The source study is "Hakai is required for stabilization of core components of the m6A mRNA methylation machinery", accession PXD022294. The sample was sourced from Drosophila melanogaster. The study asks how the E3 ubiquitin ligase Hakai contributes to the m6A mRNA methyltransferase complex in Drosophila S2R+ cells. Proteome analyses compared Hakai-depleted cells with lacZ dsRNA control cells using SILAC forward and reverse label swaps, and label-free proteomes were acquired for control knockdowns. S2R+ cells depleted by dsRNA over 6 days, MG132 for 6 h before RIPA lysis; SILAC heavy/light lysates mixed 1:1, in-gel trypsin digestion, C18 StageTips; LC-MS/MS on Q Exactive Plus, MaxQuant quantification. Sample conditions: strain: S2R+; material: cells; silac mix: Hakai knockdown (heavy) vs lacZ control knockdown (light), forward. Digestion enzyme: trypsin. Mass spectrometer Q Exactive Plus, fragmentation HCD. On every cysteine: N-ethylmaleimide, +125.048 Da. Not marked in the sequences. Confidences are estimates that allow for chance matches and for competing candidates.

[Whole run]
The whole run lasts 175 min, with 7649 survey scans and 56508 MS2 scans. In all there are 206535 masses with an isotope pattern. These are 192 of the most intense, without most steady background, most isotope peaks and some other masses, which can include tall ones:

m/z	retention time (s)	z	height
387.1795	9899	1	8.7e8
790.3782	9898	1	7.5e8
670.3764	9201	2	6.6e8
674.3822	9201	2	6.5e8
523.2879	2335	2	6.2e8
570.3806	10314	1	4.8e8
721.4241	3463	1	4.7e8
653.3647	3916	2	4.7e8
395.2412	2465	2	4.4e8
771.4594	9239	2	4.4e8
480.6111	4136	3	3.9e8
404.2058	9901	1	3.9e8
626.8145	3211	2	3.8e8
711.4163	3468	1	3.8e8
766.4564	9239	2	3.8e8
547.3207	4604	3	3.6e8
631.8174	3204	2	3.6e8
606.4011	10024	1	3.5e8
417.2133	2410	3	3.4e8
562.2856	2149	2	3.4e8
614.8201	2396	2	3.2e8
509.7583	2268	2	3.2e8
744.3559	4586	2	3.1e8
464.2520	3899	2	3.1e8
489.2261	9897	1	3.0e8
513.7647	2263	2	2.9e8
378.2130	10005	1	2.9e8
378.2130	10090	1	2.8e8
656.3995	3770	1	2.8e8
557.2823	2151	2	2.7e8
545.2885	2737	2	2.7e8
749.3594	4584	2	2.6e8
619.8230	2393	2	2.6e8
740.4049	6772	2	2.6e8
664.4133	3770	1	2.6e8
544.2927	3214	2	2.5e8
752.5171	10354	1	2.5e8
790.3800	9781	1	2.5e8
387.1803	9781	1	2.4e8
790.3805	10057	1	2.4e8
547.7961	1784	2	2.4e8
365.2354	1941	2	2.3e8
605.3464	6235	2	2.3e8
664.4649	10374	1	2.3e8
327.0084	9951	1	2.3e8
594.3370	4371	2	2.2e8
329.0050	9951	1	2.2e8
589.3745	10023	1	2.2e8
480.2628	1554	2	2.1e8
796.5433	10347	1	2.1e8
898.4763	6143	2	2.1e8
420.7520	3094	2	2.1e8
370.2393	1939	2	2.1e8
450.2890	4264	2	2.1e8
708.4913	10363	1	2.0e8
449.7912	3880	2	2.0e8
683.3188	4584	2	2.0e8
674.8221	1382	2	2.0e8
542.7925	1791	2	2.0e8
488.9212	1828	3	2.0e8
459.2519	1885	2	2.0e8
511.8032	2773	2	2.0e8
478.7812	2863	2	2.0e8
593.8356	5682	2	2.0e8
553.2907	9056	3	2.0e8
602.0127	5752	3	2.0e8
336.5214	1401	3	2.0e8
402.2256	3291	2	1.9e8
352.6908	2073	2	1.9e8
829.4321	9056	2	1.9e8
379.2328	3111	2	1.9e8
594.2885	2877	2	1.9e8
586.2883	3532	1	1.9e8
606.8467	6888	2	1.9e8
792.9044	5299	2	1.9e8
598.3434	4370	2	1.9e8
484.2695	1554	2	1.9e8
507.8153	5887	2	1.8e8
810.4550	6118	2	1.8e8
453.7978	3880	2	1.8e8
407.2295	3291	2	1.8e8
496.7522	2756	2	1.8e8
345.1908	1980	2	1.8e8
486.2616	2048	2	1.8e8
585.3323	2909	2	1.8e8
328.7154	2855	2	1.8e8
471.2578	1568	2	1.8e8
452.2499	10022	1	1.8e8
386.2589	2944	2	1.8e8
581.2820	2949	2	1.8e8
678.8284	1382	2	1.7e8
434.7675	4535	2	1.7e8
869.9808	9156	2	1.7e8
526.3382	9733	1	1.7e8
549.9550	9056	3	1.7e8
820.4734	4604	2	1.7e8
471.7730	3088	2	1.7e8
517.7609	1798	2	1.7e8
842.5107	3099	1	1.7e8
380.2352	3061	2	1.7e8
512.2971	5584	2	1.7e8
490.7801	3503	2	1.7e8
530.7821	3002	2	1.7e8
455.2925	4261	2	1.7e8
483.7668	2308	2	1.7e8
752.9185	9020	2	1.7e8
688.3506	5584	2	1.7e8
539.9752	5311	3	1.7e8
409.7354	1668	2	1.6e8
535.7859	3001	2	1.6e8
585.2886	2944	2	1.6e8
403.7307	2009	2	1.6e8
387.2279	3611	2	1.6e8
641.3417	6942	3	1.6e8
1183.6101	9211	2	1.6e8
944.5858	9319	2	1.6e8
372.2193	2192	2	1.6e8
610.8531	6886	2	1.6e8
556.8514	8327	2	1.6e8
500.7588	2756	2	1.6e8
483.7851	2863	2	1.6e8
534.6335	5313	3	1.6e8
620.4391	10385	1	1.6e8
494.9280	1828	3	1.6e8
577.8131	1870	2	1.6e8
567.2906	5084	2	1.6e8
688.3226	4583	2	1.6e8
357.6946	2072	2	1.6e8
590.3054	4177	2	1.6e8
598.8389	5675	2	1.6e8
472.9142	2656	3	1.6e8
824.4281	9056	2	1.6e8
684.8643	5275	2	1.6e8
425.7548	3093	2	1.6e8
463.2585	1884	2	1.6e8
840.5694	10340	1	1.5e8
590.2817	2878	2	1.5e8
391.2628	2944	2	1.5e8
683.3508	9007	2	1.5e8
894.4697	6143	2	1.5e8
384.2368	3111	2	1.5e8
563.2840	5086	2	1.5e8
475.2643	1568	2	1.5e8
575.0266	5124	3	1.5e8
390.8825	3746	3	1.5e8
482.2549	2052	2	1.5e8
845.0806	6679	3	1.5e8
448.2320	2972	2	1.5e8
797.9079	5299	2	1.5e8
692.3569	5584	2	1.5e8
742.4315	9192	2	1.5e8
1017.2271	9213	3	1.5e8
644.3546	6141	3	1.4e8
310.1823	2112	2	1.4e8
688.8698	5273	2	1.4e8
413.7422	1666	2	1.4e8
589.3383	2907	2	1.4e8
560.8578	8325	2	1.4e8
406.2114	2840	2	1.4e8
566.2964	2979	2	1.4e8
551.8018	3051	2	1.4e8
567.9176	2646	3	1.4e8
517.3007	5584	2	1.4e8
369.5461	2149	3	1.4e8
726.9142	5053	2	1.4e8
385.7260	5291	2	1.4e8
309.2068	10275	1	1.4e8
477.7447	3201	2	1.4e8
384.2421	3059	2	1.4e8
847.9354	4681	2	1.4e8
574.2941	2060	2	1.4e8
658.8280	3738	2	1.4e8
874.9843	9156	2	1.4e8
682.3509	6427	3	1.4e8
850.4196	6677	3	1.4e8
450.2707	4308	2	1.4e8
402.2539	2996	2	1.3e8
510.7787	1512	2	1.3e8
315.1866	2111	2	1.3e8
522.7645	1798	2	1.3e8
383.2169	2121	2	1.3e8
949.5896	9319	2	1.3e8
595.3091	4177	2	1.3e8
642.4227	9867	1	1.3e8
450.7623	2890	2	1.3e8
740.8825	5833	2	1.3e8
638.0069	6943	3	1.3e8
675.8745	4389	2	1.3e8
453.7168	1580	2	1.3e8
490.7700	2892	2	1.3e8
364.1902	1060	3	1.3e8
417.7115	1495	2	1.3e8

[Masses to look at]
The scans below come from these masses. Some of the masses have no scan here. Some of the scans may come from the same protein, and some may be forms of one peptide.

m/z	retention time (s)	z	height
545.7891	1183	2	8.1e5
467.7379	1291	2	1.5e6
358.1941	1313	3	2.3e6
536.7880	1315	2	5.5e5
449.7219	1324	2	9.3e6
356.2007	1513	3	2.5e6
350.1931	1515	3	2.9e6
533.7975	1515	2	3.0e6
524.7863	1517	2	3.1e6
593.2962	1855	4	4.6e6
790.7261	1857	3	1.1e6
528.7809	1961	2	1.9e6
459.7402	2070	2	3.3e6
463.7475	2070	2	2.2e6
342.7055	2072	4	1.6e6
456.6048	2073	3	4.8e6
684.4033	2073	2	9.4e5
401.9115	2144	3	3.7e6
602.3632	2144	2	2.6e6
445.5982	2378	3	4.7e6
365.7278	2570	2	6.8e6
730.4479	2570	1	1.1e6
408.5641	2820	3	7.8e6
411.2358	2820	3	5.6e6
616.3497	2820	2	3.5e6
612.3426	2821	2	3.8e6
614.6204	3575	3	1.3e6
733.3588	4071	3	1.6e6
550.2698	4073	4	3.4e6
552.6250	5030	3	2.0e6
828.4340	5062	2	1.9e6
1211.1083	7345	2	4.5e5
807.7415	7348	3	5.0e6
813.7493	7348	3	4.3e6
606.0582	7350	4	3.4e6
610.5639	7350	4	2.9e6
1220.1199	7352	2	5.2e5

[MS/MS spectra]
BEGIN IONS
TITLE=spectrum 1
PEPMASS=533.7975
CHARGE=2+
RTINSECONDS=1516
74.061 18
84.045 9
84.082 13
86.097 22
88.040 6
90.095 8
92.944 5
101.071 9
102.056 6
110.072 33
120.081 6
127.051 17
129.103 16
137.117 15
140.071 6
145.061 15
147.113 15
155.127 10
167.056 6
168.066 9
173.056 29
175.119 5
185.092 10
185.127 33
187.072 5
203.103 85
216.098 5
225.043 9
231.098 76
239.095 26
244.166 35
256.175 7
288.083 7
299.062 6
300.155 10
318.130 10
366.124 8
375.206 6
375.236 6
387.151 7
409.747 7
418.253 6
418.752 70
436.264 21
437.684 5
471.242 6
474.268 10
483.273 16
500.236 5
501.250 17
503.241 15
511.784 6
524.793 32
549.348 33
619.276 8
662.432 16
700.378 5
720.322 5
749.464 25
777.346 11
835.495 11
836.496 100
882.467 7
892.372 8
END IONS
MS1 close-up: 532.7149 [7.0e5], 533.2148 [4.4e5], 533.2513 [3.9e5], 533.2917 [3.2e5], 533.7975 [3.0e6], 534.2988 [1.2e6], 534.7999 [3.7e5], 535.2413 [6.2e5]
Candidate peptides:
1) TESSLLK(+8)DR(+10), probability 99%
Protein: Ribosome biogenesis protein NOP53 (CG1785, Q9W3C2)
Annotated peaks: 74.061 is a1, 84.045 is imm(E-H2O), 86.097 is imm(L/I), 88.040 is imm(D), 102.056 is imm(E), 185.127 is y1, 203.103 is a2, 231.098 is b2, 300.155 is y2, 318.130 is b3, 375.236 is y6 2+, 387.151 is b4-H2O, 409.747 is y7-H2O 2+, 418.253 is y3-H2O, 418.752 is y7 2+, 436.264 is y3, 474.268 is y8-H2O 2+, 483.273 is y8 2+, 500.236 is b5-H2O, 524.793 is p-H2O 2+, 549.348 is y4, 662.432 is y5, 749.464 is y6, 836.496 is y7, 882.467 is b8

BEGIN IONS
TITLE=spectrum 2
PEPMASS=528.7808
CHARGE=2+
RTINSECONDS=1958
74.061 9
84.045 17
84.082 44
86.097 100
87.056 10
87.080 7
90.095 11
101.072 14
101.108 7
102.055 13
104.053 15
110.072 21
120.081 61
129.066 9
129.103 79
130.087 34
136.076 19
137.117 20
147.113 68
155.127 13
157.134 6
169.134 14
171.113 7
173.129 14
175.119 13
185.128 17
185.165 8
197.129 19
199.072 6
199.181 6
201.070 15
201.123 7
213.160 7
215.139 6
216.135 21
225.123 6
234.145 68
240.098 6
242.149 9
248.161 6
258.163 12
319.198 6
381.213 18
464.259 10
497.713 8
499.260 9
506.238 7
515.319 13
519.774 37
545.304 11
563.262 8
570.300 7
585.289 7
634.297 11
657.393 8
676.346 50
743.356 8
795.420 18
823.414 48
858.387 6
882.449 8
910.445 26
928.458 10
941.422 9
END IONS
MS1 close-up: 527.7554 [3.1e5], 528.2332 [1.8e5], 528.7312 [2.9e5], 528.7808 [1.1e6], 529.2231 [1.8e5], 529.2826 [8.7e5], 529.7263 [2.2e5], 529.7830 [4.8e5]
Candidate peptides:
1) RVTTSMFSK, probability 70%
Protein: Ribosome biogenesis protein NOP53 (CG1785, Q9W3C2), if the peptide is right
Annotated peaks: 74.061 is imm(T), 84.082 is imm(K-NH3), 101.108 is imm(K), 104.053 is imm(M), 120.081 is imm(F), 129.103 is y1-H2O, 130.087 is y1-NH3, 147.113 is y1, 216.135 is y2-H2O, 234.145 is y2, 381.213 is y3, 519.774 is p-H2O 2+, 545.304 is b5, 676.346 is b6, 795.420 is a7, 823.414 is b7, 882.449 is a8, 910.445 is b8

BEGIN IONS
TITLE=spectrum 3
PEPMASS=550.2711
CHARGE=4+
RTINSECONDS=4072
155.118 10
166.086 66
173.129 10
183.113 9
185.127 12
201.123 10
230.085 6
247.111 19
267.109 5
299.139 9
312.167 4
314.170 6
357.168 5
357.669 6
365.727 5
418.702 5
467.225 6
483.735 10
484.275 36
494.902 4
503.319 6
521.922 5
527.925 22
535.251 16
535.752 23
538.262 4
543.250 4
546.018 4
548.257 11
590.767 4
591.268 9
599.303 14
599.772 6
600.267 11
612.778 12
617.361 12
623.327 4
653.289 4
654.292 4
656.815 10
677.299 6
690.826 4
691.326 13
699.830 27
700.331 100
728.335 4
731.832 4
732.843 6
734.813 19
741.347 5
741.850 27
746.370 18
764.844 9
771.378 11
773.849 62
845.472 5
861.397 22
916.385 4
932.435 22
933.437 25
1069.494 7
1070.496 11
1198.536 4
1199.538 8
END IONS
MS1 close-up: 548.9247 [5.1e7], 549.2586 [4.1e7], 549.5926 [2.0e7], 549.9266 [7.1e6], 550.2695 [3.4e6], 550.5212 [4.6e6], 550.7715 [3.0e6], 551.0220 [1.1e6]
Candidate peptides:
1) SIRHELDDEEEDLNDLKK, probability 99%
Protein: Ribosome biogenesis protein NOP53 (CG1785, Q9W3C2)
Annotated peaks: 173.129 is a2, 183.113 is b2-H2O, 201.123 is b2, 312.167 is b5 2+, 365.727 is y6 2+, 483.735 is b8 2+, 503.319 is y4, 546.018 is p-NH3 4+, 548.257 is b9 2+, 612.778 is b10 2+, 617.361 is y5, 623.327 is b5, 677.299 is b11 2+, 731.832 is y12 2+, 734.813 is b12 2+, 845.472 is y7

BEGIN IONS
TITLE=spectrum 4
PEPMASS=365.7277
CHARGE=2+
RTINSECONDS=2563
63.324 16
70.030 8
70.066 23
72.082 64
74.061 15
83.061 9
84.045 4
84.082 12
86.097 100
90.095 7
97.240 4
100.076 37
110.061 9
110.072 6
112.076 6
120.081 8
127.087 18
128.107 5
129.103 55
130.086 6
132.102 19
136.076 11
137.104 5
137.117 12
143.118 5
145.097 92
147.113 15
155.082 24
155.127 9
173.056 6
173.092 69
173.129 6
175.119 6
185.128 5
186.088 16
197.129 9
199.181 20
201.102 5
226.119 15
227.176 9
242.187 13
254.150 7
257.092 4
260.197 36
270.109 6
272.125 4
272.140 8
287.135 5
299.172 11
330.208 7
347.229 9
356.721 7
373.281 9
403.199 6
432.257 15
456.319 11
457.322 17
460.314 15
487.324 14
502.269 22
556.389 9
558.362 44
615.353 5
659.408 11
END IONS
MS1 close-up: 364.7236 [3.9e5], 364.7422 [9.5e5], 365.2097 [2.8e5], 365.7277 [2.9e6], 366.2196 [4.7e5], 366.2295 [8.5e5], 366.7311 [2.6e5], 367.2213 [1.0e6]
Candidate peptides:
1) ATANIKI, probability 99%
Protein: Ribosome biogenesis protein NOP53 (CG1785, Q9W3C2)
Annotated peaks: 74.061 is imm(T), 84.082 is imm(K-NH3), 86.097 is imm(L/I), 132.102 is y1, 145.097 is a2, 155.082 is b2-H2O, 173.092 is b2, 186.088 is internal AN, 226.119 is b3-H2O, 242.187 is y2-H2O, 260.197 is y2, 287.135 is internal TAN, 299.172 is internal ANI, 330.208 is y6 2+, 356.721 is p-H2O 2+, 373.281 is y3, 487.324 is y4, 558.362 is y5, 659.408 is y6

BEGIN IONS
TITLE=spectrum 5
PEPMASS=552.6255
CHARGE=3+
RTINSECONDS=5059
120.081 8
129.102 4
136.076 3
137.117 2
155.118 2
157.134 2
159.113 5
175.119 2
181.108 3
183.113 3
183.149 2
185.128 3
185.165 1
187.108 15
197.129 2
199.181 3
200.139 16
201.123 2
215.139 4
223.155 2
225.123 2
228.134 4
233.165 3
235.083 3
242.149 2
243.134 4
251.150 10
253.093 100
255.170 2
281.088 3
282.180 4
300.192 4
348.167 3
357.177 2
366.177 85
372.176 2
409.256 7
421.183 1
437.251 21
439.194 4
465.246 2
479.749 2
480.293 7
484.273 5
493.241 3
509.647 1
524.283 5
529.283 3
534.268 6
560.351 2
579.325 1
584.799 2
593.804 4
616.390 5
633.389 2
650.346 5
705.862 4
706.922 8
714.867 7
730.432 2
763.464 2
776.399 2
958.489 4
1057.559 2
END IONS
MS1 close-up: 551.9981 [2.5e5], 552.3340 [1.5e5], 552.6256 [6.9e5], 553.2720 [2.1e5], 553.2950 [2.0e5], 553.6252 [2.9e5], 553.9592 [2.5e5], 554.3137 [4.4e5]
Candidate peptides:
1) NIELEVCNPTK(+8)PR(+10), probability 98%
Protein: Ribosome biogenesis protein NOP53 (CG1785, Q9W3C2)
Annotated peaks: 185.128 is y1, 200.139 is a2, 228.134 is b2, 282.180 is y2, 357.177 is b3, 479.749 is y7 2+, 529.283 is y8 2+, 584.799 is y9-H2O 2+, 593.804 is y9 2+, 616.390 is y5, 650.346 is y10 2+, 705.862 is y11-H2O 2+, 714.867 is y11 2+, 730.432 is y6, 958.489 is y7, 1057.559 is y8

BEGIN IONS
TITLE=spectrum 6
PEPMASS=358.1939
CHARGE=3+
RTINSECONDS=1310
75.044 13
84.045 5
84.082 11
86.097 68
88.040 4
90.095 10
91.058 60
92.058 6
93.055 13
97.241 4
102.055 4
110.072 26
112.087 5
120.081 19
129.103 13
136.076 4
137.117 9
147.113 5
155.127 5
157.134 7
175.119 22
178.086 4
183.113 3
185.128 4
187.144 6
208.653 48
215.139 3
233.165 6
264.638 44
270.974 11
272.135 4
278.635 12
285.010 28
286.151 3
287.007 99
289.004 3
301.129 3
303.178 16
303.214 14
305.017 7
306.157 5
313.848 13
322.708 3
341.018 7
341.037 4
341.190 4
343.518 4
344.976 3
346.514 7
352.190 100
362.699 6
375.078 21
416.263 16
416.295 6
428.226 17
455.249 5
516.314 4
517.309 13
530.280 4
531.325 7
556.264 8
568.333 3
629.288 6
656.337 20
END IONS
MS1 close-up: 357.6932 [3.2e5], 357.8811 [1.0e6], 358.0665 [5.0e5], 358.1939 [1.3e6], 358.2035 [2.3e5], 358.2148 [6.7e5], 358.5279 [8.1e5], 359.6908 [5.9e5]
Candidate peptides:
1) DRFHTLQR, probability 99%
Protein: Ribosome biogenesis protein NOP53 (CG1785, Q9W3C2)
Annotated peaks: 84.045 is imm(Q-NH3), 86.097 is imm(L/I), 88.040 is a1, 110.072 is imm(H), 112.087 is imm(R-NH3), 120.081 is imm(F), 175.119 is y1, 272.135 is b2, 278.635 is b4 2+, 286.151 is y2-NH3, 303.178 is y2, 352.190 is p-H2O 3+, 416.263 is y3, 517.309 is y4, 556.264 is b4

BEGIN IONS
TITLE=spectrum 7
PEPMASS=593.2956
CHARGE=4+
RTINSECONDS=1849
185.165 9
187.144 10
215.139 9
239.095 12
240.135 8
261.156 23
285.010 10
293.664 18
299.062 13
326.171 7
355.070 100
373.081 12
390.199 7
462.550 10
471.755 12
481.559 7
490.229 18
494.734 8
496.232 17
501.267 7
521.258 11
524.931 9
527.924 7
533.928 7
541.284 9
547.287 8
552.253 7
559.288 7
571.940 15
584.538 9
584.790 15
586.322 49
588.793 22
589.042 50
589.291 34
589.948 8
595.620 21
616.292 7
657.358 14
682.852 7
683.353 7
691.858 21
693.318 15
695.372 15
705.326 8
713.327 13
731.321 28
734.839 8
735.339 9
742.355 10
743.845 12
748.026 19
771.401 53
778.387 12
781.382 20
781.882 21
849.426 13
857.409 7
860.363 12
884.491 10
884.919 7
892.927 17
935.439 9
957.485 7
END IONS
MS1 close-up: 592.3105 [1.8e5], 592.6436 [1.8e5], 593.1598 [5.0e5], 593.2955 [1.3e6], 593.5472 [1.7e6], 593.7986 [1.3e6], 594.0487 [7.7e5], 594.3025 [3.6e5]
Candidate peptides:
1) KKEDDDEKPYHTINAPVENK, probability 99%
Protein: Ribosome biogenesis protein NOP53 (CG1785, Q9W3C2)
Annotated peaks: 187.144 is internal TI-CO, 215.139 is internal TI, 261.156 is y2, 293.664 is y5 2+, 326.171 is internal PVE, 390.199 is y3, 462.550 is b11 3+, 494.734 is b8 2+, 496.232 is b12 3+, 501.267 is b4, 533.928 is b13 3+, 547.287 is y14 3+, 571.940 is b14 3+, 586.322 is y5, 588.793 is p-H2O 4+, 589.042 is p-NH3 4+, 589.291 is p-NH3 4+ isotope, 595.620 is b15 3+, 616.292 is b5, 657.358 is y6, 682.852 is y12-H2O 2+, 683.353 is y12-H2O 2+ isotope, 691.858 is y12 2+, 693.318 is b11 2+, 705.326 is y18 3+, 731.321 is b6, 734.839 is b12-H2O 2+, 735.339 is b12-NH3 2+, 743.845 is b12 2+, 748.026 is y19 3+, 771.401 is y7, 857.409 is b14 2+, 860.363 is b7, 884.491 is y8, 892.927 is b15 2+

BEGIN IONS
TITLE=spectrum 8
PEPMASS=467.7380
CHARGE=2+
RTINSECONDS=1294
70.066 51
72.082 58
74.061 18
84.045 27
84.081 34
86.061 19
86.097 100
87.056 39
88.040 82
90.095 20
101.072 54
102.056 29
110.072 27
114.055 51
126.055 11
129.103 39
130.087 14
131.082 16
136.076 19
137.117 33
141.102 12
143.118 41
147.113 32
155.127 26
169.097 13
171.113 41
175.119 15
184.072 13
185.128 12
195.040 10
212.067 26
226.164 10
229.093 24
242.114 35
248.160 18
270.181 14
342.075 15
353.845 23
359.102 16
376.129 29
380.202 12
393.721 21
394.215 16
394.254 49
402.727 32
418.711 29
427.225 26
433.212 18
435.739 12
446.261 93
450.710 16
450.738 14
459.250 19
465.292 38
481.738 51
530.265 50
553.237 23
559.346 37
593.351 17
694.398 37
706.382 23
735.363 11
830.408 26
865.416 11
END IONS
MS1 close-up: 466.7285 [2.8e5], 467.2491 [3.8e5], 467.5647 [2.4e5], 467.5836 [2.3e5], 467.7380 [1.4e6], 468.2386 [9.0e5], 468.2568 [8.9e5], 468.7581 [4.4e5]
Candidate peptides:
1) NNM(ox)LPTTK, probability 99%
Protein: Ribosome biogenesis protein NOP53 (CG1785, Q9W3C2)
Annotated peaks: 70.066 is imm(P), 74.061 is imm(T), 84.081 is imm(K-NH3), 86.097 is imm(L/I), 87.056 is a1, 129.103 is y1-H2O, 130.087 is y1-NH3, 147.113 is y1, 212.067 is b2-NH3, 229.093 is b2, 248.160 is y2, 359.102 is b3-NH3, 376.129 is b3, 435.739 is p-CH4SO 2+, 446.261 is y4, 559.346 is y5, 706.382 is y6

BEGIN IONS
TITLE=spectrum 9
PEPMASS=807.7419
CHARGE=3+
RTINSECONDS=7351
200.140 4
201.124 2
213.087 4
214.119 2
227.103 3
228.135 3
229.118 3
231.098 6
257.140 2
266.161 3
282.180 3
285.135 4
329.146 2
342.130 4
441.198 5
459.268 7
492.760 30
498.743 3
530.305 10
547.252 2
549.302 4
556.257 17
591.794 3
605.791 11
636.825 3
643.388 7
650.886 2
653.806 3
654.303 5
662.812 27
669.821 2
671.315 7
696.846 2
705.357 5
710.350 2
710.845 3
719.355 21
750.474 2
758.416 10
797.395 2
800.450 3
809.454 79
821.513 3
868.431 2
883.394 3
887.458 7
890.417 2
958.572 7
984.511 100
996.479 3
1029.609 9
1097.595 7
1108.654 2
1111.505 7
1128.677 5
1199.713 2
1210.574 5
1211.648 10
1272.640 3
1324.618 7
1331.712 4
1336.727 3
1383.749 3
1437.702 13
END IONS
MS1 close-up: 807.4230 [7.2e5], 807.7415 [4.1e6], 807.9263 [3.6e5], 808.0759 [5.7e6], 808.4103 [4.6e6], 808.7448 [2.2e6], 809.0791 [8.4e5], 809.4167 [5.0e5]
Candidate peptides:
1) HKFEEPDLDVNLPEDIAGNLR, probability 99%
Protein: Ribosome biogenesis protein NOP53 (CG1785, Q9W3C2)
Annotated peaks: 200.140 is internal NL-CO, 201.124 is internal DL-CO, 213.087 is internal PD, 214.119 is internal VN, 227.103 is internal EP, 228.135 is internal NL, 229.118 is internal DL, 257.140 is y5-NH3 2+, 266.161 is b2, 329.146 is internal DVN, 342.130 is internal EPD, 441.198 is internal PDLD, 459.268 is y4, 492.760 is y9 2+, 498.743 is b8 2+, 530.305 is y5, 547.252 is b9-H2O 2+, 549.302 is y10 2+, 556.257 is b9 2+, 605.791 is b10 2+, 643.388 is y6, 653.806 is b11-H2O 2+, 654.303 is b11-NH3 2+, 662.812 is b11 2+, 671.315 is b5, 710.350 is b12-H2O 2+, 710.845 is b12-NH3 2+, 719.355 is b12 2+, 758.416 is y7, 883.394 is b7, 887.458 is y8, 984.511 is y9, 996.479 is b8, 1097.595 is y10, 1111.505 is b9, 1210.574 is b10, 1211.648 is y11, 1324.618 is b11, 1437.702 is b12

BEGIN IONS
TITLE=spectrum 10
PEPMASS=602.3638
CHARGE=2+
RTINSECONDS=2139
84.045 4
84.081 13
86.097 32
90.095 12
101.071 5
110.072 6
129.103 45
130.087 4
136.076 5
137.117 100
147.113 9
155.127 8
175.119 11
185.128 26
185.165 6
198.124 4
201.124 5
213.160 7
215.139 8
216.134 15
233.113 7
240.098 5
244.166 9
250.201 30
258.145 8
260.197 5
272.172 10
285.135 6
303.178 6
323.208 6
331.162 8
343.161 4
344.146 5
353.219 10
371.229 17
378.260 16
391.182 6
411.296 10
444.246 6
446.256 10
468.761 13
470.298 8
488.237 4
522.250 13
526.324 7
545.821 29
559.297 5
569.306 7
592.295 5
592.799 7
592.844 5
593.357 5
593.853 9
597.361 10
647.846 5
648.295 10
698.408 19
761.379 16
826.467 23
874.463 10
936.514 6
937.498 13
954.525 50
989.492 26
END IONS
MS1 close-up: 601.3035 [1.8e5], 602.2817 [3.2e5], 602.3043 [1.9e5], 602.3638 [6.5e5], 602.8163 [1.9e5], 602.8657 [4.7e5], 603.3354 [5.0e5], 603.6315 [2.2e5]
Candidate peptides:
1) LK(+8)QQTADLIR(+10), probability 99%
Protein: Ribosome biogenesis protein NOP53 (CG1785, Q9W3C2)
Annotated peaks: 84.045 is imm(Q-NH3), 86.097 is imm(L/I), 101.071 is imm(Q), 185.128 is y1, 250.201 is b2, 378.260 is b3, 411.296 is y3, 468.761 is y8-H2O 2+, 526.324 is y4, 545.821 is y9 2+, 593.357 is p-H2O 2+, 593.853 is p-NH3 2+, 597.361 is y5, 698.408 is y6, 826.467 is y7, 936.514 is y8-H2O, 937.498 is y8-NH3, 954.525 is y8

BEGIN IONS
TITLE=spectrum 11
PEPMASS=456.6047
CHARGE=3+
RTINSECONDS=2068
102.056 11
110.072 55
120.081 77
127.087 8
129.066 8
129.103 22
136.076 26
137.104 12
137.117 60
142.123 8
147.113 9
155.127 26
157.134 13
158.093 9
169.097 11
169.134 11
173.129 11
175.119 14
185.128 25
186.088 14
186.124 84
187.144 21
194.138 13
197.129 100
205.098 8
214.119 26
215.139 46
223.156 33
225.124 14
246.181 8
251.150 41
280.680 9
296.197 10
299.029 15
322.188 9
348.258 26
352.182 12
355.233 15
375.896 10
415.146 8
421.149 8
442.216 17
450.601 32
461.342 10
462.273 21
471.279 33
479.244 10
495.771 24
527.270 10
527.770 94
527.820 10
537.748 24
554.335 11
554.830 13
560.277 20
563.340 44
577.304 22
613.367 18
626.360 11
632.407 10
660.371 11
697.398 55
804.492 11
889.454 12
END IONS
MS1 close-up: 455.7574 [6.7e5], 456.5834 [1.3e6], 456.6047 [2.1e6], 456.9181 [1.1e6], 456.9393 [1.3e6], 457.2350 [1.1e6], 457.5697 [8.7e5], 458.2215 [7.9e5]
Candidate peptides:
1) ELALHTAGNIGK(+8)K(+8), probability 99%
Protein: Ribosome biogenesis protein NOP53 (CG1785, Q9W3C2)
Annotated peaks: 102.056 is a1, 110.072 is imm(H), 137.117 is y1-H2O, 155.127 is y1, 215.139 is a2, 225.124 is b2-H2O, 322.188 is internal ALH, 348.258 is y3, 375.896 is y11 3+, 450.601 is p-H2O 3+, 461.342 is y4, 462.273 is y9-H2O 2+, 471.279 is y9 2+, 527.820 is y10 2+, 554.335 is y11-H2O 2+, 554.830 is y11-NH3 2+, 563.340 is y11 2+, 632.407 is y6, 804.492 is y8, 889.454 is b9-H2O

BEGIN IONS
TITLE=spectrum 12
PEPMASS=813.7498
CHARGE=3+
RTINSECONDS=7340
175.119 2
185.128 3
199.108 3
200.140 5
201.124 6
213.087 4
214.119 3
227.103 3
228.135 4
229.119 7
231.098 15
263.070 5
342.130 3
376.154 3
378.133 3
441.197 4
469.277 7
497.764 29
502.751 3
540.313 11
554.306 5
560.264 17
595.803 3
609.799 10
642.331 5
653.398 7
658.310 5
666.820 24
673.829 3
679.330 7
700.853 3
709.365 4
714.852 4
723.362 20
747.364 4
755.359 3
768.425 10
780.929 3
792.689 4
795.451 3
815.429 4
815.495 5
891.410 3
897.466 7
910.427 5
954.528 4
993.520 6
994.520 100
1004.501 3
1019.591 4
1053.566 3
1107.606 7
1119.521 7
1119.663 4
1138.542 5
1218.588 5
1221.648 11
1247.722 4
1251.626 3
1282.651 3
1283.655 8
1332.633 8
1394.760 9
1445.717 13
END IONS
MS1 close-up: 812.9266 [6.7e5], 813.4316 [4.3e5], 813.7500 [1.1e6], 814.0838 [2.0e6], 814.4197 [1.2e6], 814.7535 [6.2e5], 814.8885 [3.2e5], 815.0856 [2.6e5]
Candidate peptides:
1) HK(+8)FEEPDLDVNLPEDIAGNLR(+10), probability 99%
Protein: Ribosome biogenesis protein NOP53 (CG1785, Q9W3C2)
Annotated peaks: 185.128 is y1, 199.108 is internal EP-CO, 200.140 is internal NL-CO, 201.124 is internal DL-CO, 213.087 is internal PD, 214.119 is internal VN, 227.103 is internal EP, 228.135 is internal NL, 229.119 is internal DL, 342.130 is internal EPD, 441.197 is internal PDLD, 469.277 is y4, 497.764 is y9 2+, 502.751 is b8 2+, 540.313 is y5, 554.306 is y10 2+, 560.264 is b9 2+, 609.799 is b10 2+, 653.398 is y6, 658.310 is b11-NH3 2+, 666.820 is b11 2+, 679.330 is b5, 709.365 is y13-H2O 2+, 714.852 is b12-NH3 2+, 723.362 is b12 2+, 768.425 is y7, 891.410 is b7, 897.466 is y8, 994.520 is y9, 1004.501 is b8, 1107.606 is y10, 1119.521 is b9, 1218.588 is b10, 1221.648 is y11, 1332.633 is b11, 1445.717 is b12

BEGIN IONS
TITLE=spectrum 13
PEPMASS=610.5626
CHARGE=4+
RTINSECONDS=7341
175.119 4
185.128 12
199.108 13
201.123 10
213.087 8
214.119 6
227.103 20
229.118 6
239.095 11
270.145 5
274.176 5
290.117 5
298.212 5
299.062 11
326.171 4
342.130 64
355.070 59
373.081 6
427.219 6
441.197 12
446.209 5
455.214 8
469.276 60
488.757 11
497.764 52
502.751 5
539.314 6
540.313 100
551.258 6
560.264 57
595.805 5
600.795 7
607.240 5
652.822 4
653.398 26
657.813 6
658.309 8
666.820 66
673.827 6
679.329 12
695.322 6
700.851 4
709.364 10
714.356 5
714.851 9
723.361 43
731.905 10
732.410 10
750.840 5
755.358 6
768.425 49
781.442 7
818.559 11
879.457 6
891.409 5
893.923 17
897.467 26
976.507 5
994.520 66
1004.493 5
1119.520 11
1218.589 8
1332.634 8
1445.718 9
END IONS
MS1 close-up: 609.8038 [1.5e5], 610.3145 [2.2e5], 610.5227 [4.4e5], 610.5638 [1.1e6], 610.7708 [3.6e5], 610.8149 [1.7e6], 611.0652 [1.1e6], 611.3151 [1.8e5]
The same neutral mass as scan 12, at another charge and at about the same time. The peaks in common include that scan's y1, y4, y5, y6, y7, y8, y9 and y9 2+.
Candidate peptides:
1) HK(+8)FEEPDLDVNLPEDIAGNLR(+10), probability 99%
Protein: Ribosome biogenesis protein NOP53 (CG1785, Q9W3C2)
Annotated peaks: 185.128 is y1, 199.108 is internal EP-CO, 201.123 is internal DL-CO, 213.087 is internal PD, 214.119 is internal VN, 227.103 is internal EP, 229.118 is internal DL, 274.176 is b2, 298.212 is y2, 326.171 is internal PDL, 342.130 is internal EPD, 441.197 is internal PDLD, 446.209 is b7 2+, 455.214 is internal EPDL, 469.276 is y4, 488.757 is y9-H2O 2+, 497.764 is y9 2+, 502.751 is b8 2+, 540.313 is y5, 551.258 is b9-H2O 2+, 560.264 is b9 2+, 600.795 is b10-H2O 2+, 653.398 is y6, 657.813 is b11-H2O 2+, 658.309 is b11-NH3 2+, 666.820 is b11 2+, 679.329 is b5, 709.364 is y13-H2O 2+, 714.356 is b12-H2O 2+, 714.851 is b12-NH3 2+, 723.361 is b12 2+, 768.425 is y7, 879.457 is y8-H2O, 891.409 is b7, 893.923 is b15 2+, 897.467 is y8, 976.507 is y9-H2O, 994.520 is y9, 1004.493 is b8, 1119.520 is b9, 1218.589 is b10, 1332.634 is b11, 1445.718 is b12

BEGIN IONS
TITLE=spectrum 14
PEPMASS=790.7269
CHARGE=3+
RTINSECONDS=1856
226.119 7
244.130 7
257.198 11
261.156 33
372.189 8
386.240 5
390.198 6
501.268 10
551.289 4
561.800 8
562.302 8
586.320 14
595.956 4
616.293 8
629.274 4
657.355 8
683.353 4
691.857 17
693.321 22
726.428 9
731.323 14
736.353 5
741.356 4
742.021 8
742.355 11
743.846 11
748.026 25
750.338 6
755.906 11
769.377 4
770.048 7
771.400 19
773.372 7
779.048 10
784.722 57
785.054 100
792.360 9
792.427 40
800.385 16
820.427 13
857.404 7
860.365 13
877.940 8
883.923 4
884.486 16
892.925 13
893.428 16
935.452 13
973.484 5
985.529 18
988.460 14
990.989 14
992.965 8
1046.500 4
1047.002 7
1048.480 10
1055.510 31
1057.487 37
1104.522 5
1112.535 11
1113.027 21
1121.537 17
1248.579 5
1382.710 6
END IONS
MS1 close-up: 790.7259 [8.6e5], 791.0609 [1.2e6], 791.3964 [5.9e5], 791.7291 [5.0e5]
Same neutral mass as scan 7, at another charge and at about the same time. Shared peaks include scan 7's y2, y3, y5, y6, y7, y8, y12 2+ and y19 3+.
Candidate peptides:
1) KKEDDDEKPYHTINAPVENK, probability 99%
Protein: Ribosome biogenesis protein NOP53 (CG1785, Q9W3C2)
Annotated peaks: 244.130 is y2-NH3, 257.198 is b2, 261.156 is y2, 372.189 is y3-H2O, 386.240 is b3, 390.198 is y3, 501.268 is b4, 561.800 is y10 2+, 562.302 is y10 2+ isotope, 586.320 is y5, 616.293 is b5, 657.355 is y6, 691.857 is y12 2+, 693.321 is b11 2+, 731.323 is b6, 743.846 is b12 2+, 748.026 is y19 3+, 755.906 is y13 2+, 771.400 is y7, 784.722 is p-H2O 3+, 785.054 is p-NH3 3+, 800.385 is b13 2+, 820.427 is y14 2+, 857.404 is b14 2+, 860.365 is b7, 877.940 is y15 2+, 883.923 is b15-H2O 2+, 884.486 is y8, 892.925 is b15 2+, 893.428 is b15 2+ isotope, 935.452 is y16 2+, 985.529 is y9, 988.460 is b8, 990.989 is b17 2+, 992.965 is y17 2+, 1046.500 is b18-H2O 2+, 1047.002 is b18-NH3 2+, 1048.480 is y18-H2O 2+, 1055.510 is b18 2+, 1057.487 is y18 2+, 1112.535 is b19 2+, 1113.027 is y19-NH3 2+, 1121.537 is y19 2+, 1248.579 is b10, 1382.710 is y12

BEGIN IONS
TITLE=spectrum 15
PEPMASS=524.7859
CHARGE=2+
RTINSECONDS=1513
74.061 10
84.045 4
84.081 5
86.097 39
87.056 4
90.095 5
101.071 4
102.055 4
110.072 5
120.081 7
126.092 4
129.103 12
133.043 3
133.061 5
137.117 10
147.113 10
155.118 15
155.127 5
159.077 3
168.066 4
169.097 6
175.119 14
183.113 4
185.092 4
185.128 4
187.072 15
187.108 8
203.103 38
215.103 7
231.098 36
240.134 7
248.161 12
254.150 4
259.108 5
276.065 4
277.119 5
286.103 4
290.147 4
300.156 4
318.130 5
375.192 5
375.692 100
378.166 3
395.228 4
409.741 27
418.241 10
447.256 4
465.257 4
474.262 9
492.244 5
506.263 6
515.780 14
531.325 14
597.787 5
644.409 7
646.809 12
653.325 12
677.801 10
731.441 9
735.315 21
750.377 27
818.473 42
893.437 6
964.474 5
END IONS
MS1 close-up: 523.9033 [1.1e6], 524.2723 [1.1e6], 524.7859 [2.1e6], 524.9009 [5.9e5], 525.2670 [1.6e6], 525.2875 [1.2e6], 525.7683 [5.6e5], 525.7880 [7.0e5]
Relative to scan 1, the neutral mass is about 18.02 Da lighter. The peaks in common include that scan's b2 and b3. Moved by the same mass: scan 1's y3 to 418.241, y4 to 531.325, y5 to 644.409, y6 to 731.441, y7 to 818.473.
Candidate peptides:
1) TESSLLKDR, probability 99%
Protein: Ribosome biogenesis protein NOP53 (CG1785, Q9W3C2)
Annotated peaks: 74.061 is a1, 84.045 is imm(E-H2O), 84.081 is imm(K-NH3), 86.097 is imm(L/I), 102.055 is imm(E), 175.119 is y1, 203.103 is a2, 231.098 is b2, 290.147 is y2, 318.130 is b3, 409.741 is y7 2+, 418.241 is y3, 465.257 is y8-H2O 2+, 474.262 is y8 2+, 515.780 is p-H2O 2+, 531.325 is y4, 644.409 is y5, 731.441 is y6, 818.473 is y7

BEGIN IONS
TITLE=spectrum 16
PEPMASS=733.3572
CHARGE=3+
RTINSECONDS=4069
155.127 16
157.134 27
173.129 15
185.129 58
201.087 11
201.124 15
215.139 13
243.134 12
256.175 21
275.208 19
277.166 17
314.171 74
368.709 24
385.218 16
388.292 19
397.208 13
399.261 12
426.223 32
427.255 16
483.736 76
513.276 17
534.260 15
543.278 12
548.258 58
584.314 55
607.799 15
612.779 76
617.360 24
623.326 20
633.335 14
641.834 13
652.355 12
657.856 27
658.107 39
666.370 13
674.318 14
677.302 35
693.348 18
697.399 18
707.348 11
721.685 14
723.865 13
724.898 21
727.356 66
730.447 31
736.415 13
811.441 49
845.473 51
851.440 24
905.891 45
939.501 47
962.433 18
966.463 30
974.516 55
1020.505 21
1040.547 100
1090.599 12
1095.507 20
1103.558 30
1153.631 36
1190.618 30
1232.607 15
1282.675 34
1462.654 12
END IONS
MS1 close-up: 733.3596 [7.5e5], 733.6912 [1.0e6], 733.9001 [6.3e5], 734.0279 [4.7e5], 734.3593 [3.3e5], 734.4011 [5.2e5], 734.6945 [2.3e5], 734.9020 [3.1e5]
Same neutral mass as scan 3, at another charge and at about the same time. The peaks in common include scan 3's b2, b5, b8 2+, b9 2+, b10 2+, b11 2+, y5 and y7.
Candidate peptides:
1) SIRHELDDEEEDLNDLKK, probability 99%
Protein: Ribosome biogenesis protein NOP53 (CG1785, Q9W3C2)
Annotated peaks: 173.129 is a2, 201.124 is b2, 215.139 is internal EL-CO, 243.134 is internal EL, 275.208 is y2, 368.709 is b6 2+, 388.292 is y3, 426.223 is b7 2+, 483.736 is b8 2+, 543.278 is y9-H2O 2+, 548.258 is b9 2+, 607.799 is y10-H2O 2+, 612.779 is b10 2+, 617.360 is y5, 623.326 is b5, 674.318 is y11 2+, 677.302 is b11 2+, 727.356 is p-H2O 3+, 730.447 is y6, 736.415 is b6, 845.473 is y7, 851.440 is b7, 905.891 is b15 2+, 962.433 is b16 2+, 966.463 is b8, 974.516 is y8, 1095.507 is b9, 1103.558 is y9, 1232.607 is y10, 1462.654 is y12

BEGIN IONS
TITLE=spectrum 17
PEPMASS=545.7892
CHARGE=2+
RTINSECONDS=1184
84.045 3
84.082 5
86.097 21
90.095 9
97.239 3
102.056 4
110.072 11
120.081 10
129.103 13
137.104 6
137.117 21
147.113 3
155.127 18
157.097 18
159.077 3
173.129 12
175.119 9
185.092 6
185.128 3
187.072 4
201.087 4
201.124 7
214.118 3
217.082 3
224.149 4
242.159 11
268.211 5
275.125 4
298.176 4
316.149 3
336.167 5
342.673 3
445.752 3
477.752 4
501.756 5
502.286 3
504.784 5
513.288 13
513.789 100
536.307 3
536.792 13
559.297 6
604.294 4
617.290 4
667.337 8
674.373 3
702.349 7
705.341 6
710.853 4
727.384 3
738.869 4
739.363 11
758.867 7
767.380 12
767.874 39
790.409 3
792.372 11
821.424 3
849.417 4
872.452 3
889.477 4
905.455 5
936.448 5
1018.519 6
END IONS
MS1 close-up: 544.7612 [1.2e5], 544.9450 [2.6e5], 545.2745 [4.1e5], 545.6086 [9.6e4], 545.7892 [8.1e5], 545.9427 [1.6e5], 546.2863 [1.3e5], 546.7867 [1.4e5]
Candidate peptides:
1) R(+10)VTTSM(ox)FSK(+8), probability 45%
Protein: Ribosome biogenesis protein NOP53 (CG1785, Q9W3C2), if the peptide is right
Annotated peaks: 120.081 is imm(F), 137.117 is y1-H2O, 155.127 is y1, 224.149 is y2-H2O, 242.159 is y2, 342.673 is b6-H2O 2+, 513.789 is p-CH4SO 2+, 559.297 is y5-CH4SO, 702.349 is b6, 821.424 is a7, 849.417 is b7, 872.452 is b8-CH4SO, 936.448 is b8

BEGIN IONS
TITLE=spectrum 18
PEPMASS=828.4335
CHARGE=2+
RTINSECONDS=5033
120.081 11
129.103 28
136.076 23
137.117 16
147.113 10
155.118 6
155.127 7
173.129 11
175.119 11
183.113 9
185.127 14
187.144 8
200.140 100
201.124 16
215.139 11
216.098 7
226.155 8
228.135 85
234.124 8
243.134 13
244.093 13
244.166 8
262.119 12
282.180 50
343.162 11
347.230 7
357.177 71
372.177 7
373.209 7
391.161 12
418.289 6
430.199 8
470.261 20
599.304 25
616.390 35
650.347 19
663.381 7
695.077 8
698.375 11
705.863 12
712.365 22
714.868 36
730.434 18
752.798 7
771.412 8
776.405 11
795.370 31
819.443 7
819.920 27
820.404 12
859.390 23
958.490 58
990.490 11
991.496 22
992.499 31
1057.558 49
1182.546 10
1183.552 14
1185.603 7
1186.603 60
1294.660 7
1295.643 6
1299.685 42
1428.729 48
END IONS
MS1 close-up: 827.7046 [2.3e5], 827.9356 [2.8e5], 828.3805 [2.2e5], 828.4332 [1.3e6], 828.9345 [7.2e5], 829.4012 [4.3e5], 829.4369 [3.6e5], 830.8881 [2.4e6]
The same neutral mass as scan 5, at another charge and at about the same time. Recurring here: scan 5's y1, y2, y5, y6, y7, y8, y10 2+ and y11 2+.
Candidate peptides:
1) NIELEVCNPTK(+8)PR(+10), probability 99%
Protein: Ribosome biogenesis protein NOP53 (CG1785, Q9W3C2)
Annotated peaks: 185.127 is y1, 200.140 is a2, 215.139 is internal IE-CO, 228.135 is b2, 243.134 is internal IE, 282.180 is y2, 357.177 is b3, 372.177 is internal ELE, 418.289 is y3, 470.261 is b4, 599.304 is b5, 616.390 is y5, 650.347 is y10 2+, 698.375 is b6, 705.863 is y11-H2O 2+, 714.868 is y11 2+, 730.434 is y6, 771.412 is y12 2+, 819.920 is p-NH3 2+, 958.490 is y7, 1057.558 is y8, 1186.603 is y9, 1299.685 is y10, 1428.729 is y11

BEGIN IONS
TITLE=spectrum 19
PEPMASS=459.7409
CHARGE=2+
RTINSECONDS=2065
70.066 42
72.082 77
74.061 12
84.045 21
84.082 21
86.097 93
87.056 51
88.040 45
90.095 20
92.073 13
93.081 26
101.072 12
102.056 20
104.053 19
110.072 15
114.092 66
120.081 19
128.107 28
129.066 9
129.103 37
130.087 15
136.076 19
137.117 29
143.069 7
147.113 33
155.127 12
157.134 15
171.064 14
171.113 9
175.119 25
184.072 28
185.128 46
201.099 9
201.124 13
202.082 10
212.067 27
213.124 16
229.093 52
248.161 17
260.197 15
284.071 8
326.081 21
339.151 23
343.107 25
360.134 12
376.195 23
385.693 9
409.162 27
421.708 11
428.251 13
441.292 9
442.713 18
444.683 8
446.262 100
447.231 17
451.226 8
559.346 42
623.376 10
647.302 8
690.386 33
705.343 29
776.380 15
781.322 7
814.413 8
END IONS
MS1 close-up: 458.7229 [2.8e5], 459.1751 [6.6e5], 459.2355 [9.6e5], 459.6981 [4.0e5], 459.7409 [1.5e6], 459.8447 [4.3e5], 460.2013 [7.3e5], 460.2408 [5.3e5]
Against scan 8, this peptide measures about 15.99 Da lighter. Shared peaks include scan 8's b2, y1, y2, y4 and y5. Shifted by that mass: that scan's b3 to 360.134, y6 to 690.386.
Candidate peptides:
1) NNMLPTTK, probability 99%
Protein: Ribosome biogenesis protein NOP53 (CG1785, Q9W3C2)
Annotated peaks: 70.066 is imm(P), 74.061 is imm(T), 84.082 is imm(K-NH3), 86.097 is imm(L/I), 87.056 is a1, 104.053 is imm(M), 129.103 is y1-H2O, 130.087 is y1-NH3, 147.113 is y1, 201.099 is a2, 212.067 is b2-NH3, 229.093 is b2, 248.161 is y2, 343.107 is b3-NH3, 360.134 is b3, 428.251 is y4-H2O, 446.262 is y4, 451.226 is p-NH3 2+, 559.346 is y5, 690.386 is y6

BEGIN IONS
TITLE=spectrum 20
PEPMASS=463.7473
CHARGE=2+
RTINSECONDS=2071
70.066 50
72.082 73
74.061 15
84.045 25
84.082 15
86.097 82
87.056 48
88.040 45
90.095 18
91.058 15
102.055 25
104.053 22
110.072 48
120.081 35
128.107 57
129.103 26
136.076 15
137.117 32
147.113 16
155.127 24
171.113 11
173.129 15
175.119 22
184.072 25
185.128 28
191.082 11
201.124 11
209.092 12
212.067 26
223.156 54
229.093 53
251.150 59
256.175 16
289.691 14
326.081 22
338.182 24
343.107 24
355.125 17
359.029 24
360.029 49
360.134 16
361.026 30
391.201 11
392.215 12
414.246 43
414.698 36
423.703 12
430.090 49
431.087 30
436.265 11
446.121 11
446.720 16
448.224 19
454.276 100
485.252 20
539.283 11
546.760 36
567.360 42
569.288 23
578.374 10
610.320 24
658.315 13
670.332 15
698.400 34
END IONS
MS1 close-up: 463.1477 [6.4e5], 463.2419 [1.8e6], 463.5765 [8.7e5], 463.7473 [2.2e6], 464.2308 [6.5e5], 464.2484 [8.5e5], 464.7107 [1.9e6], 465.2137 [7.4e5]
Relative to scan 19, the neutral mass is about 8.01 Da heavier. Recurring here: that scan's b2 and b3. Moved by the same mass: scan 19's y1 to 155.127, y2 to 256.175, y4 to 454.276, y5 to 567.360, y6 to 698.400.
Candidate peptides:
1) NNMLPTTK(+8), probability 99%
Protein: Ribosome biogenesis protein NOP53 (CG1785, Q9W3C2)
Annotated peaks: 70.066 is imm(P), 74.061 is imm(T), 86.097 is imm(L/I), 87.056 is a1, 104.053 is imm(M), 137.117 is y1-H2O, 155.127 is y1, 212.067 is b2-NH3, 229.093 is b2, 256.175 is y2, 343.107 is b3-NH3, 360.134 is b3, 436.265 is y4-H2O, 454.276 is y4, 567.360 is y5, 698.400 is y6

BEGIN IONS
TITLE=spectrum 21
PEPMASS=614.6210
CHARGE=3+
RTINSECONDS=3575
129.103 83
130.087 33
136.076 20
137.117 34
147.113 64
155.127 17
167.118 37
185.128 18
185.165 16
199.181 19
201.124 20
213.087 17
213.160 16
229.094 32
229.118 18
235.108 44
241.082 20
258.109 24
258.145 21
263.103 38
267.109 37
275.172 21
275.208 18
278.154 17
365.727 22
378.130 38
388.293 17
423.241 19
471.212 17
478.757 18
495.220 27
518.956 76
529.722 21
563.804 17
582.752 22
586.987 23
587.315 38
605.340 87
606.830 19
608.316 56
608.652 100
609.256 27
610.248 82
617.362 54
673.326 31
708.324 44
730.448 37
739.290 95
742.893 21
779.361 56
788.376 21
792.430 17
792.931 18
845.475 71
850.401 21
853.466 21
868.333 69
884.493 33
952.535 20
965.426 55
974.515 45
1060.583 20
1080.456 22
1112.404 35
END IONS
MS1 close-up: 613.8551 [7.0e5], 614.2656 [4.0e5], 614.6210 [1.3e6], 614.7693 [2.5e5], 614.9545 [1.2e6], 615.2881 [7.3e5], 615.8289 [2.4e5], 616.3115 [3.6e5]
Against scan 16, this peptide measures about 356.21 Da lighter. Shared peaks include scan 16's y2, y3, y5, y6, y7 and y8. Shifted by that mass: that scan's b5 to 267.109 (b2 here), b7 to 495.220 (b4 here), b8 to 610.248 (b5 here), b9 to 739.290 (b6 here).
Candidate peptides:
1) HELDDEEEDLNDLKK, probability 99%
Protein: Ribosome biogenesis protein NOP53 (CG1785, Q9W3C2)
Annotated peaks: 129.103 is y1-H2O, 130.087 is y1-NH3, 147.113 is y1, 267.109 is b2, 275.208 is y2, 365.727 is y6 2+, 388.293 is y3, 423.241 is y7 2+, 478.757 is y8-H2O 2+, 495.220 is b4, 610.248 is b5, 617.362 is y5, 730.448 is y6, 739.290 is b6, 788.376 is y13 2+, 845.475 is y7, 868.333 is b7, 974.515 is y8, 1112.404 is b9

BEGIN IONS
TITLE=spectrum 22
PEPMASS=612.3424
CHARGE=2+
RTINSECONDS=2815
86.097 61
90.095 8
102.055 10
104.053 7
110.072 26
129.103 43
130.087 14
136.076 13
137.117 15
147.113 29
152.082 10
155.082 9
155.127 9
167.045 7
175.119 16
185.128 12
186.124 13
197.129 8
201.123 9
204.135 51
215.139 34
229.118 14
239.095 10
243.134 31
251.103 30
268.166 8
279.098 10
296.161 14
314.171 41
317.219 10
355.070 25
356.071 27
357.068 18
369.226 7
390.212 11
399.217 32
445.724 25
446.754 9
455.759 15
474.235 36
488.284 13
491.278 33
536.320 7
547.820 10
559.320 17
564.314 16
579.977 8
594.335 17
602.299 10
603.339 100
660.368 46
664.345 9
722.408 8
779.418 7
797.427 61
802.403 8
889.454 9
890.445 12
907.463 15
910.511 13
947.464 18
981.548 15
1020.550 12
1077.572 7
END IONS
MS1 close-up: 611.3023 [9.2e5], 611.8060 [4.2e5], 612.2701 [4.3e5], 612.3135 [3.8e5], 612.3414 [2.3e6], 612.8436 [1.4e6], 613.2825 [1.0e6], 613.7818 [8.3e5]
Relative to scan 11, this peptide measures about 144.12 Da lighter. Moved by the same mass, divided by the ion's charge: that scan's y3 to 204.135 (y2 here), y4 to 317.219 (y3 here), y6 to 488.284 (y5 here), y8 to 660.368 (y7 here), y9 2+ to 399.217 (y8 2+ here).
Candidate peptides:
1) ELALHTAGNIGK, probability 99%
Protein: Ribosome biogenesis protein NOP53 (CG1785, Q9W3C2)
Annotated peaks: 86.097 is imm(L/I), 102.055 is a1, 110.072 is imm(H), 129.103 is y1-H2O, 130.087 is y1-NH3, 147.113 is y1, 185.128 is internal LA, 186.124 is y2-H2O, 204.135 is y2, 215.139 is a2, 243.134 is b2, 296.161 is b3-H2O, 314.171 is b3, 317.219 is y3, 390.212 is y8-H2O 2+, 399.217 is y8 2+, 445.724 is b9-NH3 2+, 446.754 is y9-H2O 2+, 455.759 is y9 2+, 488.284 is y5, 491.278 is y10 2+, 536.320 is a5, 547.820 is y11 2+, 559.320 is y6, 564.314 is b5, 603.339 is p-H2O 2+, 660.368 is y7, 779.418 is y8-H2O, 797.427 is y8, 889.454 is b9-H2O, 890.445 is b9-NH3, 907.463 is b9, 910.511 is y9, 981.548 is y10, 1020.550 is b10, 1077.572 is b11

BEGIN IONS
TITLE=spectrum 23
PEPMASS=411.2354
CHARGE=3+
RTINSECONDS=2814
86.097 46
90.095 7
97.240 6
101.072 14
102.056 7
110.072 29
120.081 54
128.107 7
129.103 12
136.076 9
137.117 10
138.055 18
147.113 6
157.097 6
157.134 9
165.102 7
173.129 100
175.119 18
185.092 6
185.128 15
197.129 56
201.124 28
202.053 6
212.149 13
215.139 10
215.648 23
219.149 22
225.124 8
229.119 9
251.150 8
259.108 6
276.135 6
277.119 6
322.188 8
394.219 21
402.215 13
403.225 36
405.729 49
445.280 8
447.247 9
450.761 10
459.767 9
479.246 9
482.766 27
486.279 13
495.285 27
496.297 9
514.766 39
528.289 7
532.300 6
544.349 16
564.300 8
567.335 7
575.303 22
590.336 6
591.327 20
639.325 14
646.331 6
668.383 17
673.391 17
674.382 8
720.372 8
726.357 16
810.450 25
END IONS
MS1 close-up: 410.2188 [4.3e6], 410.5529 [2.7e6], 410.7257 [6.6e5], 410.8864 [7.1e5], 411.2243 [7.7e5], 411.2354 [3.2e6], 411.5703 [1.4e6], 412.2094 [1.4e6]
Compared with scan 22, this peptide measures about 8.01 Da heavier. Shifted by that mass, divided by the ion's charge: that scan's y2 to 212.149, y5 to 496.297, y6 to 567.335, y7 to 668.383, y8 2+ to 403.225.
Candidate peptides:
1) ELALHTAGNIGK(+8), probability 99%
Protein: Ribosome biogenesis protein NOP53 (CG1785, Q9W3C2)
Annotated peaks: 86.097 is imm(L/I), 102.056 is a1, 110.072 is imm(H), 137.117 is y1-H2O, 212.149 is y2, 215.139 is a2, 225.124 is b2-H2O, 322.188 is internal ALH, 394.219 is y8-H2O 2+, 403.225 is y8 2+, 450.761 is y9-H2O 2+, 459.767 is y9 2+, 486.279 is y10-H2O 2+, 495.285 is y10 2+, 496.297 is y5, 567.335 is y6, 668.383 is y7

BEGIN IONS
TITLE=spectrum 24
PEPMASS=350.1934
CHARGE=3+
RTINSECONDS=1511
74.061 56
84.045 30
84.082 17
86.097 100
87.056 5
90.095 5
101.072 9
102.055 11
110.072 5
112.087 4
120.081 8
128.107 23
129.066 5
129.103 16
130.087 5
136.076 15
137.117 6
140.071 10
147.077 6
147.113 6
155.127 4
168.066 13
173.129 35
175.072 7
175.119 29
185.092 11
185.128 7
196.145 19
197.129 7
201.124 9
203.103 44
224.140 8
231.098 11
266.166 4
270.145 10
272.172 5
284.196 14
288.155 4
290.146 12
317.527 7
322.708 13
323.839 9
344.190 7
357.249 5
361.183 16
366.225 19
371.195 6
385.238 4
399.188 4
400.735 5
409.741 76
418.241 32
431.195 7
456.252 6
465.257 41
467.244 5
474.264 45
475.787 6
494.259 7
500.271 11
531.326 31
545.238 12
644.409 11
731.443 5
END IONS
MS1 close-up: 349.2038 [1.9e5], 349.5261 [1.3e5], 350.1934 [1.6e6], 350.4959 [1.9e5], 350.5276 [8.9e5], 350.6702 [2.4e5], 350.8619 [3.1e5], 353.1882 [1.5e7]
Same neutral mass as scan 15, in a different charge state and at about the same time. Recurring here: scan 15's y1, y2, y3, y4, y5, y6, y7 2+ and y8 2+.
Candidate peptides:
1) TESSLLKDR, probability 99%
Protein: Ribosome biogenesis protein NOP53 (CG1785, Q9W3C2)
Annotated peaks: 74.061 is a1, 84.045 is imm(E-H2O), 84.082 is imm(K-NH3), 86.097 is imm(L/I), 102.055 is imm(E), 112.087 is imm(R-NH3), 147.077 is internal SS-CO, 173.129 is internal SL-CO, 175.072 is internal SS, 175.119 is y1, 201.124 is internal SL, 203.103 is a2, 231.098 is b2, 266.166 is y4 2+, 270.145 is internal SSL-H2O, 288.155 is internal SSL, 290.146 is y2, 322.708 is y5 2+, 344.190 is p-H2O 3+, 366.225 is y6 2+, 400.735 is y7-H2O 2+, 409.741 is y7 2+, 418.241 is y3, 465.257 is y8-H2O 2+, 474.264 is y8 2+, 531.326 is y4, 644.409 is y5, 731.443 is y6

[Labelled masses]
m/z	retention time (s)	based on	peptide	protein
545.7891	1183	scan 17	R(+10)VTTSM(ox)FSK(+8) (only a guess)	CG1785, if the peptide is right
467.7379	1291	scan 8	NNM(ox)LPTTK	CG1785
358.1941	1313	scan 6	DRFHTLQR	CG1785
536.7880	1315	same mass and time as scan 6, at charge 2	DRFHTLQR	CG1785
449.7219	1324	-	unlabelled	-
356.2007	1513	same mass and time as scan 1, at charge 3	TESSLLK(+8)DR(+10)	CG1785
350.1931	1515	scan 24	TESSLLKDR	CG1785
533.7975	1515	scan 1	TESSLLK(+8)DR(+10)	CG1785
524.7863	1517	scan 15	TESSLLKDR	CG1785
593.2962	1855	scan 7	KKEDDDEKPYHTINAPVENK	CG1785
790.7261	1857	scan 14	KKEDDDEKPYHTINAPVENK	CG1785
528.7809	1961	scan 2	RVTTSMFSK (uncertain)	CG1785, if the peptide is right
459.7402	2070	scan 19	NNMLPTTK	CG1785
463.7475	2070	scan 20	NNMLPTTK(+8)	CG1785
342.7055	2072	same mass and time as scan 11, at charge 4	ELALHTAGNIGK(+8)K(+8)	CG1785
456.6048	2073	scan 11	ELALHTAGNIGK(+8)K(+8)	CG1785
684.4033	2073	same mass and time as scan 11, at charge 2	ELALHTAGNIGK(+8)K(+8)	CG1785
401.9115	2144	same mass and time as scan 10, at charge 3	LK(+8)QQTADLIR(+10)	CG1785
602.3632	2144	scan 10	LK(+8)QQTADLIR(+10)	CG1785
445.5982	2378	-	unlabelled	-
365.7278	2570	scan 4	ATANIKI	CG1785
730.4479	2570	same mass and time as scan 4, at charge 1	ATANIKI	CG1785
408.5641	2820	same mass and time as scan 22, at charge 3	ELALHTAGNIGK	CG1785
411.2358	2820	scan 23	ELALHTAGNIGK(+8)	CG1785
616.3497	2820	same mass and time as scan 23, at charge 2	ELALHTAGNIGK(+8)	CG1785
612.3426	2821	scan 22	ELALHTAGNIGK	CG1785
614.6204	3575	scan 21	HELDDEEEDLNDLKK	CG1785
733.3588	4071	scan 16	SIRHELDDEEEDLNDLKK	CG1785
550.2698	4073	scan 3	SIRHELDDEEEDLNDLKK	CG1785
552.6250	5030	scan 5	NIELEVCNPTK(+8)PR(+10)	CG1785
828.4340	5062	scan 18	NIELEVCNPTK(+8)PR(+10)	CG1785
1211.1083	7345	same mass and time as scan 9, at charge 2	HKFEEPDLDVNLPEDIAGNLR	CG1785
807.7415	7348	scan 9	HKFEEPDLDVNLPEDIAGNLR	CG1785
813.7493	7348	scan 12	HK(+8)FEEPDLDVNLPEDIAGNLR(+10)	CG1785
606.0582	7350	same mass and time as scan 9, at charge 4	HKFEEPDLDVNLPEDIAGNLR	CG1785
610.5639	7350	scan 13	HK(+8)FEEPDLDVNLPEDIAGNLR(+10)	CG1785
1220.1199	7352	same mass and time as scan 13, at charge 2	HK(+8)FEEPDLDVNLPEDIAGNLR(+10)	CG1785

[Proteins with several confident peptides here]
- Scans 1, 3, 4, 5, 6, 7, 8, 9, 10, 11, 12, 13, 14, 15, 16, 18, 19, 20, 21, 22, 23 and 24: 12 peptides of Ribosome biogenesis protein NOP53 (CG1785, Q9W3C2). These scans cover residues 112-124, 180-192, 293-312, 338-347, 350-367, 386-406, 410-432 and 472-478 of its 478 residues. Scans 2 and 17 may belong here too.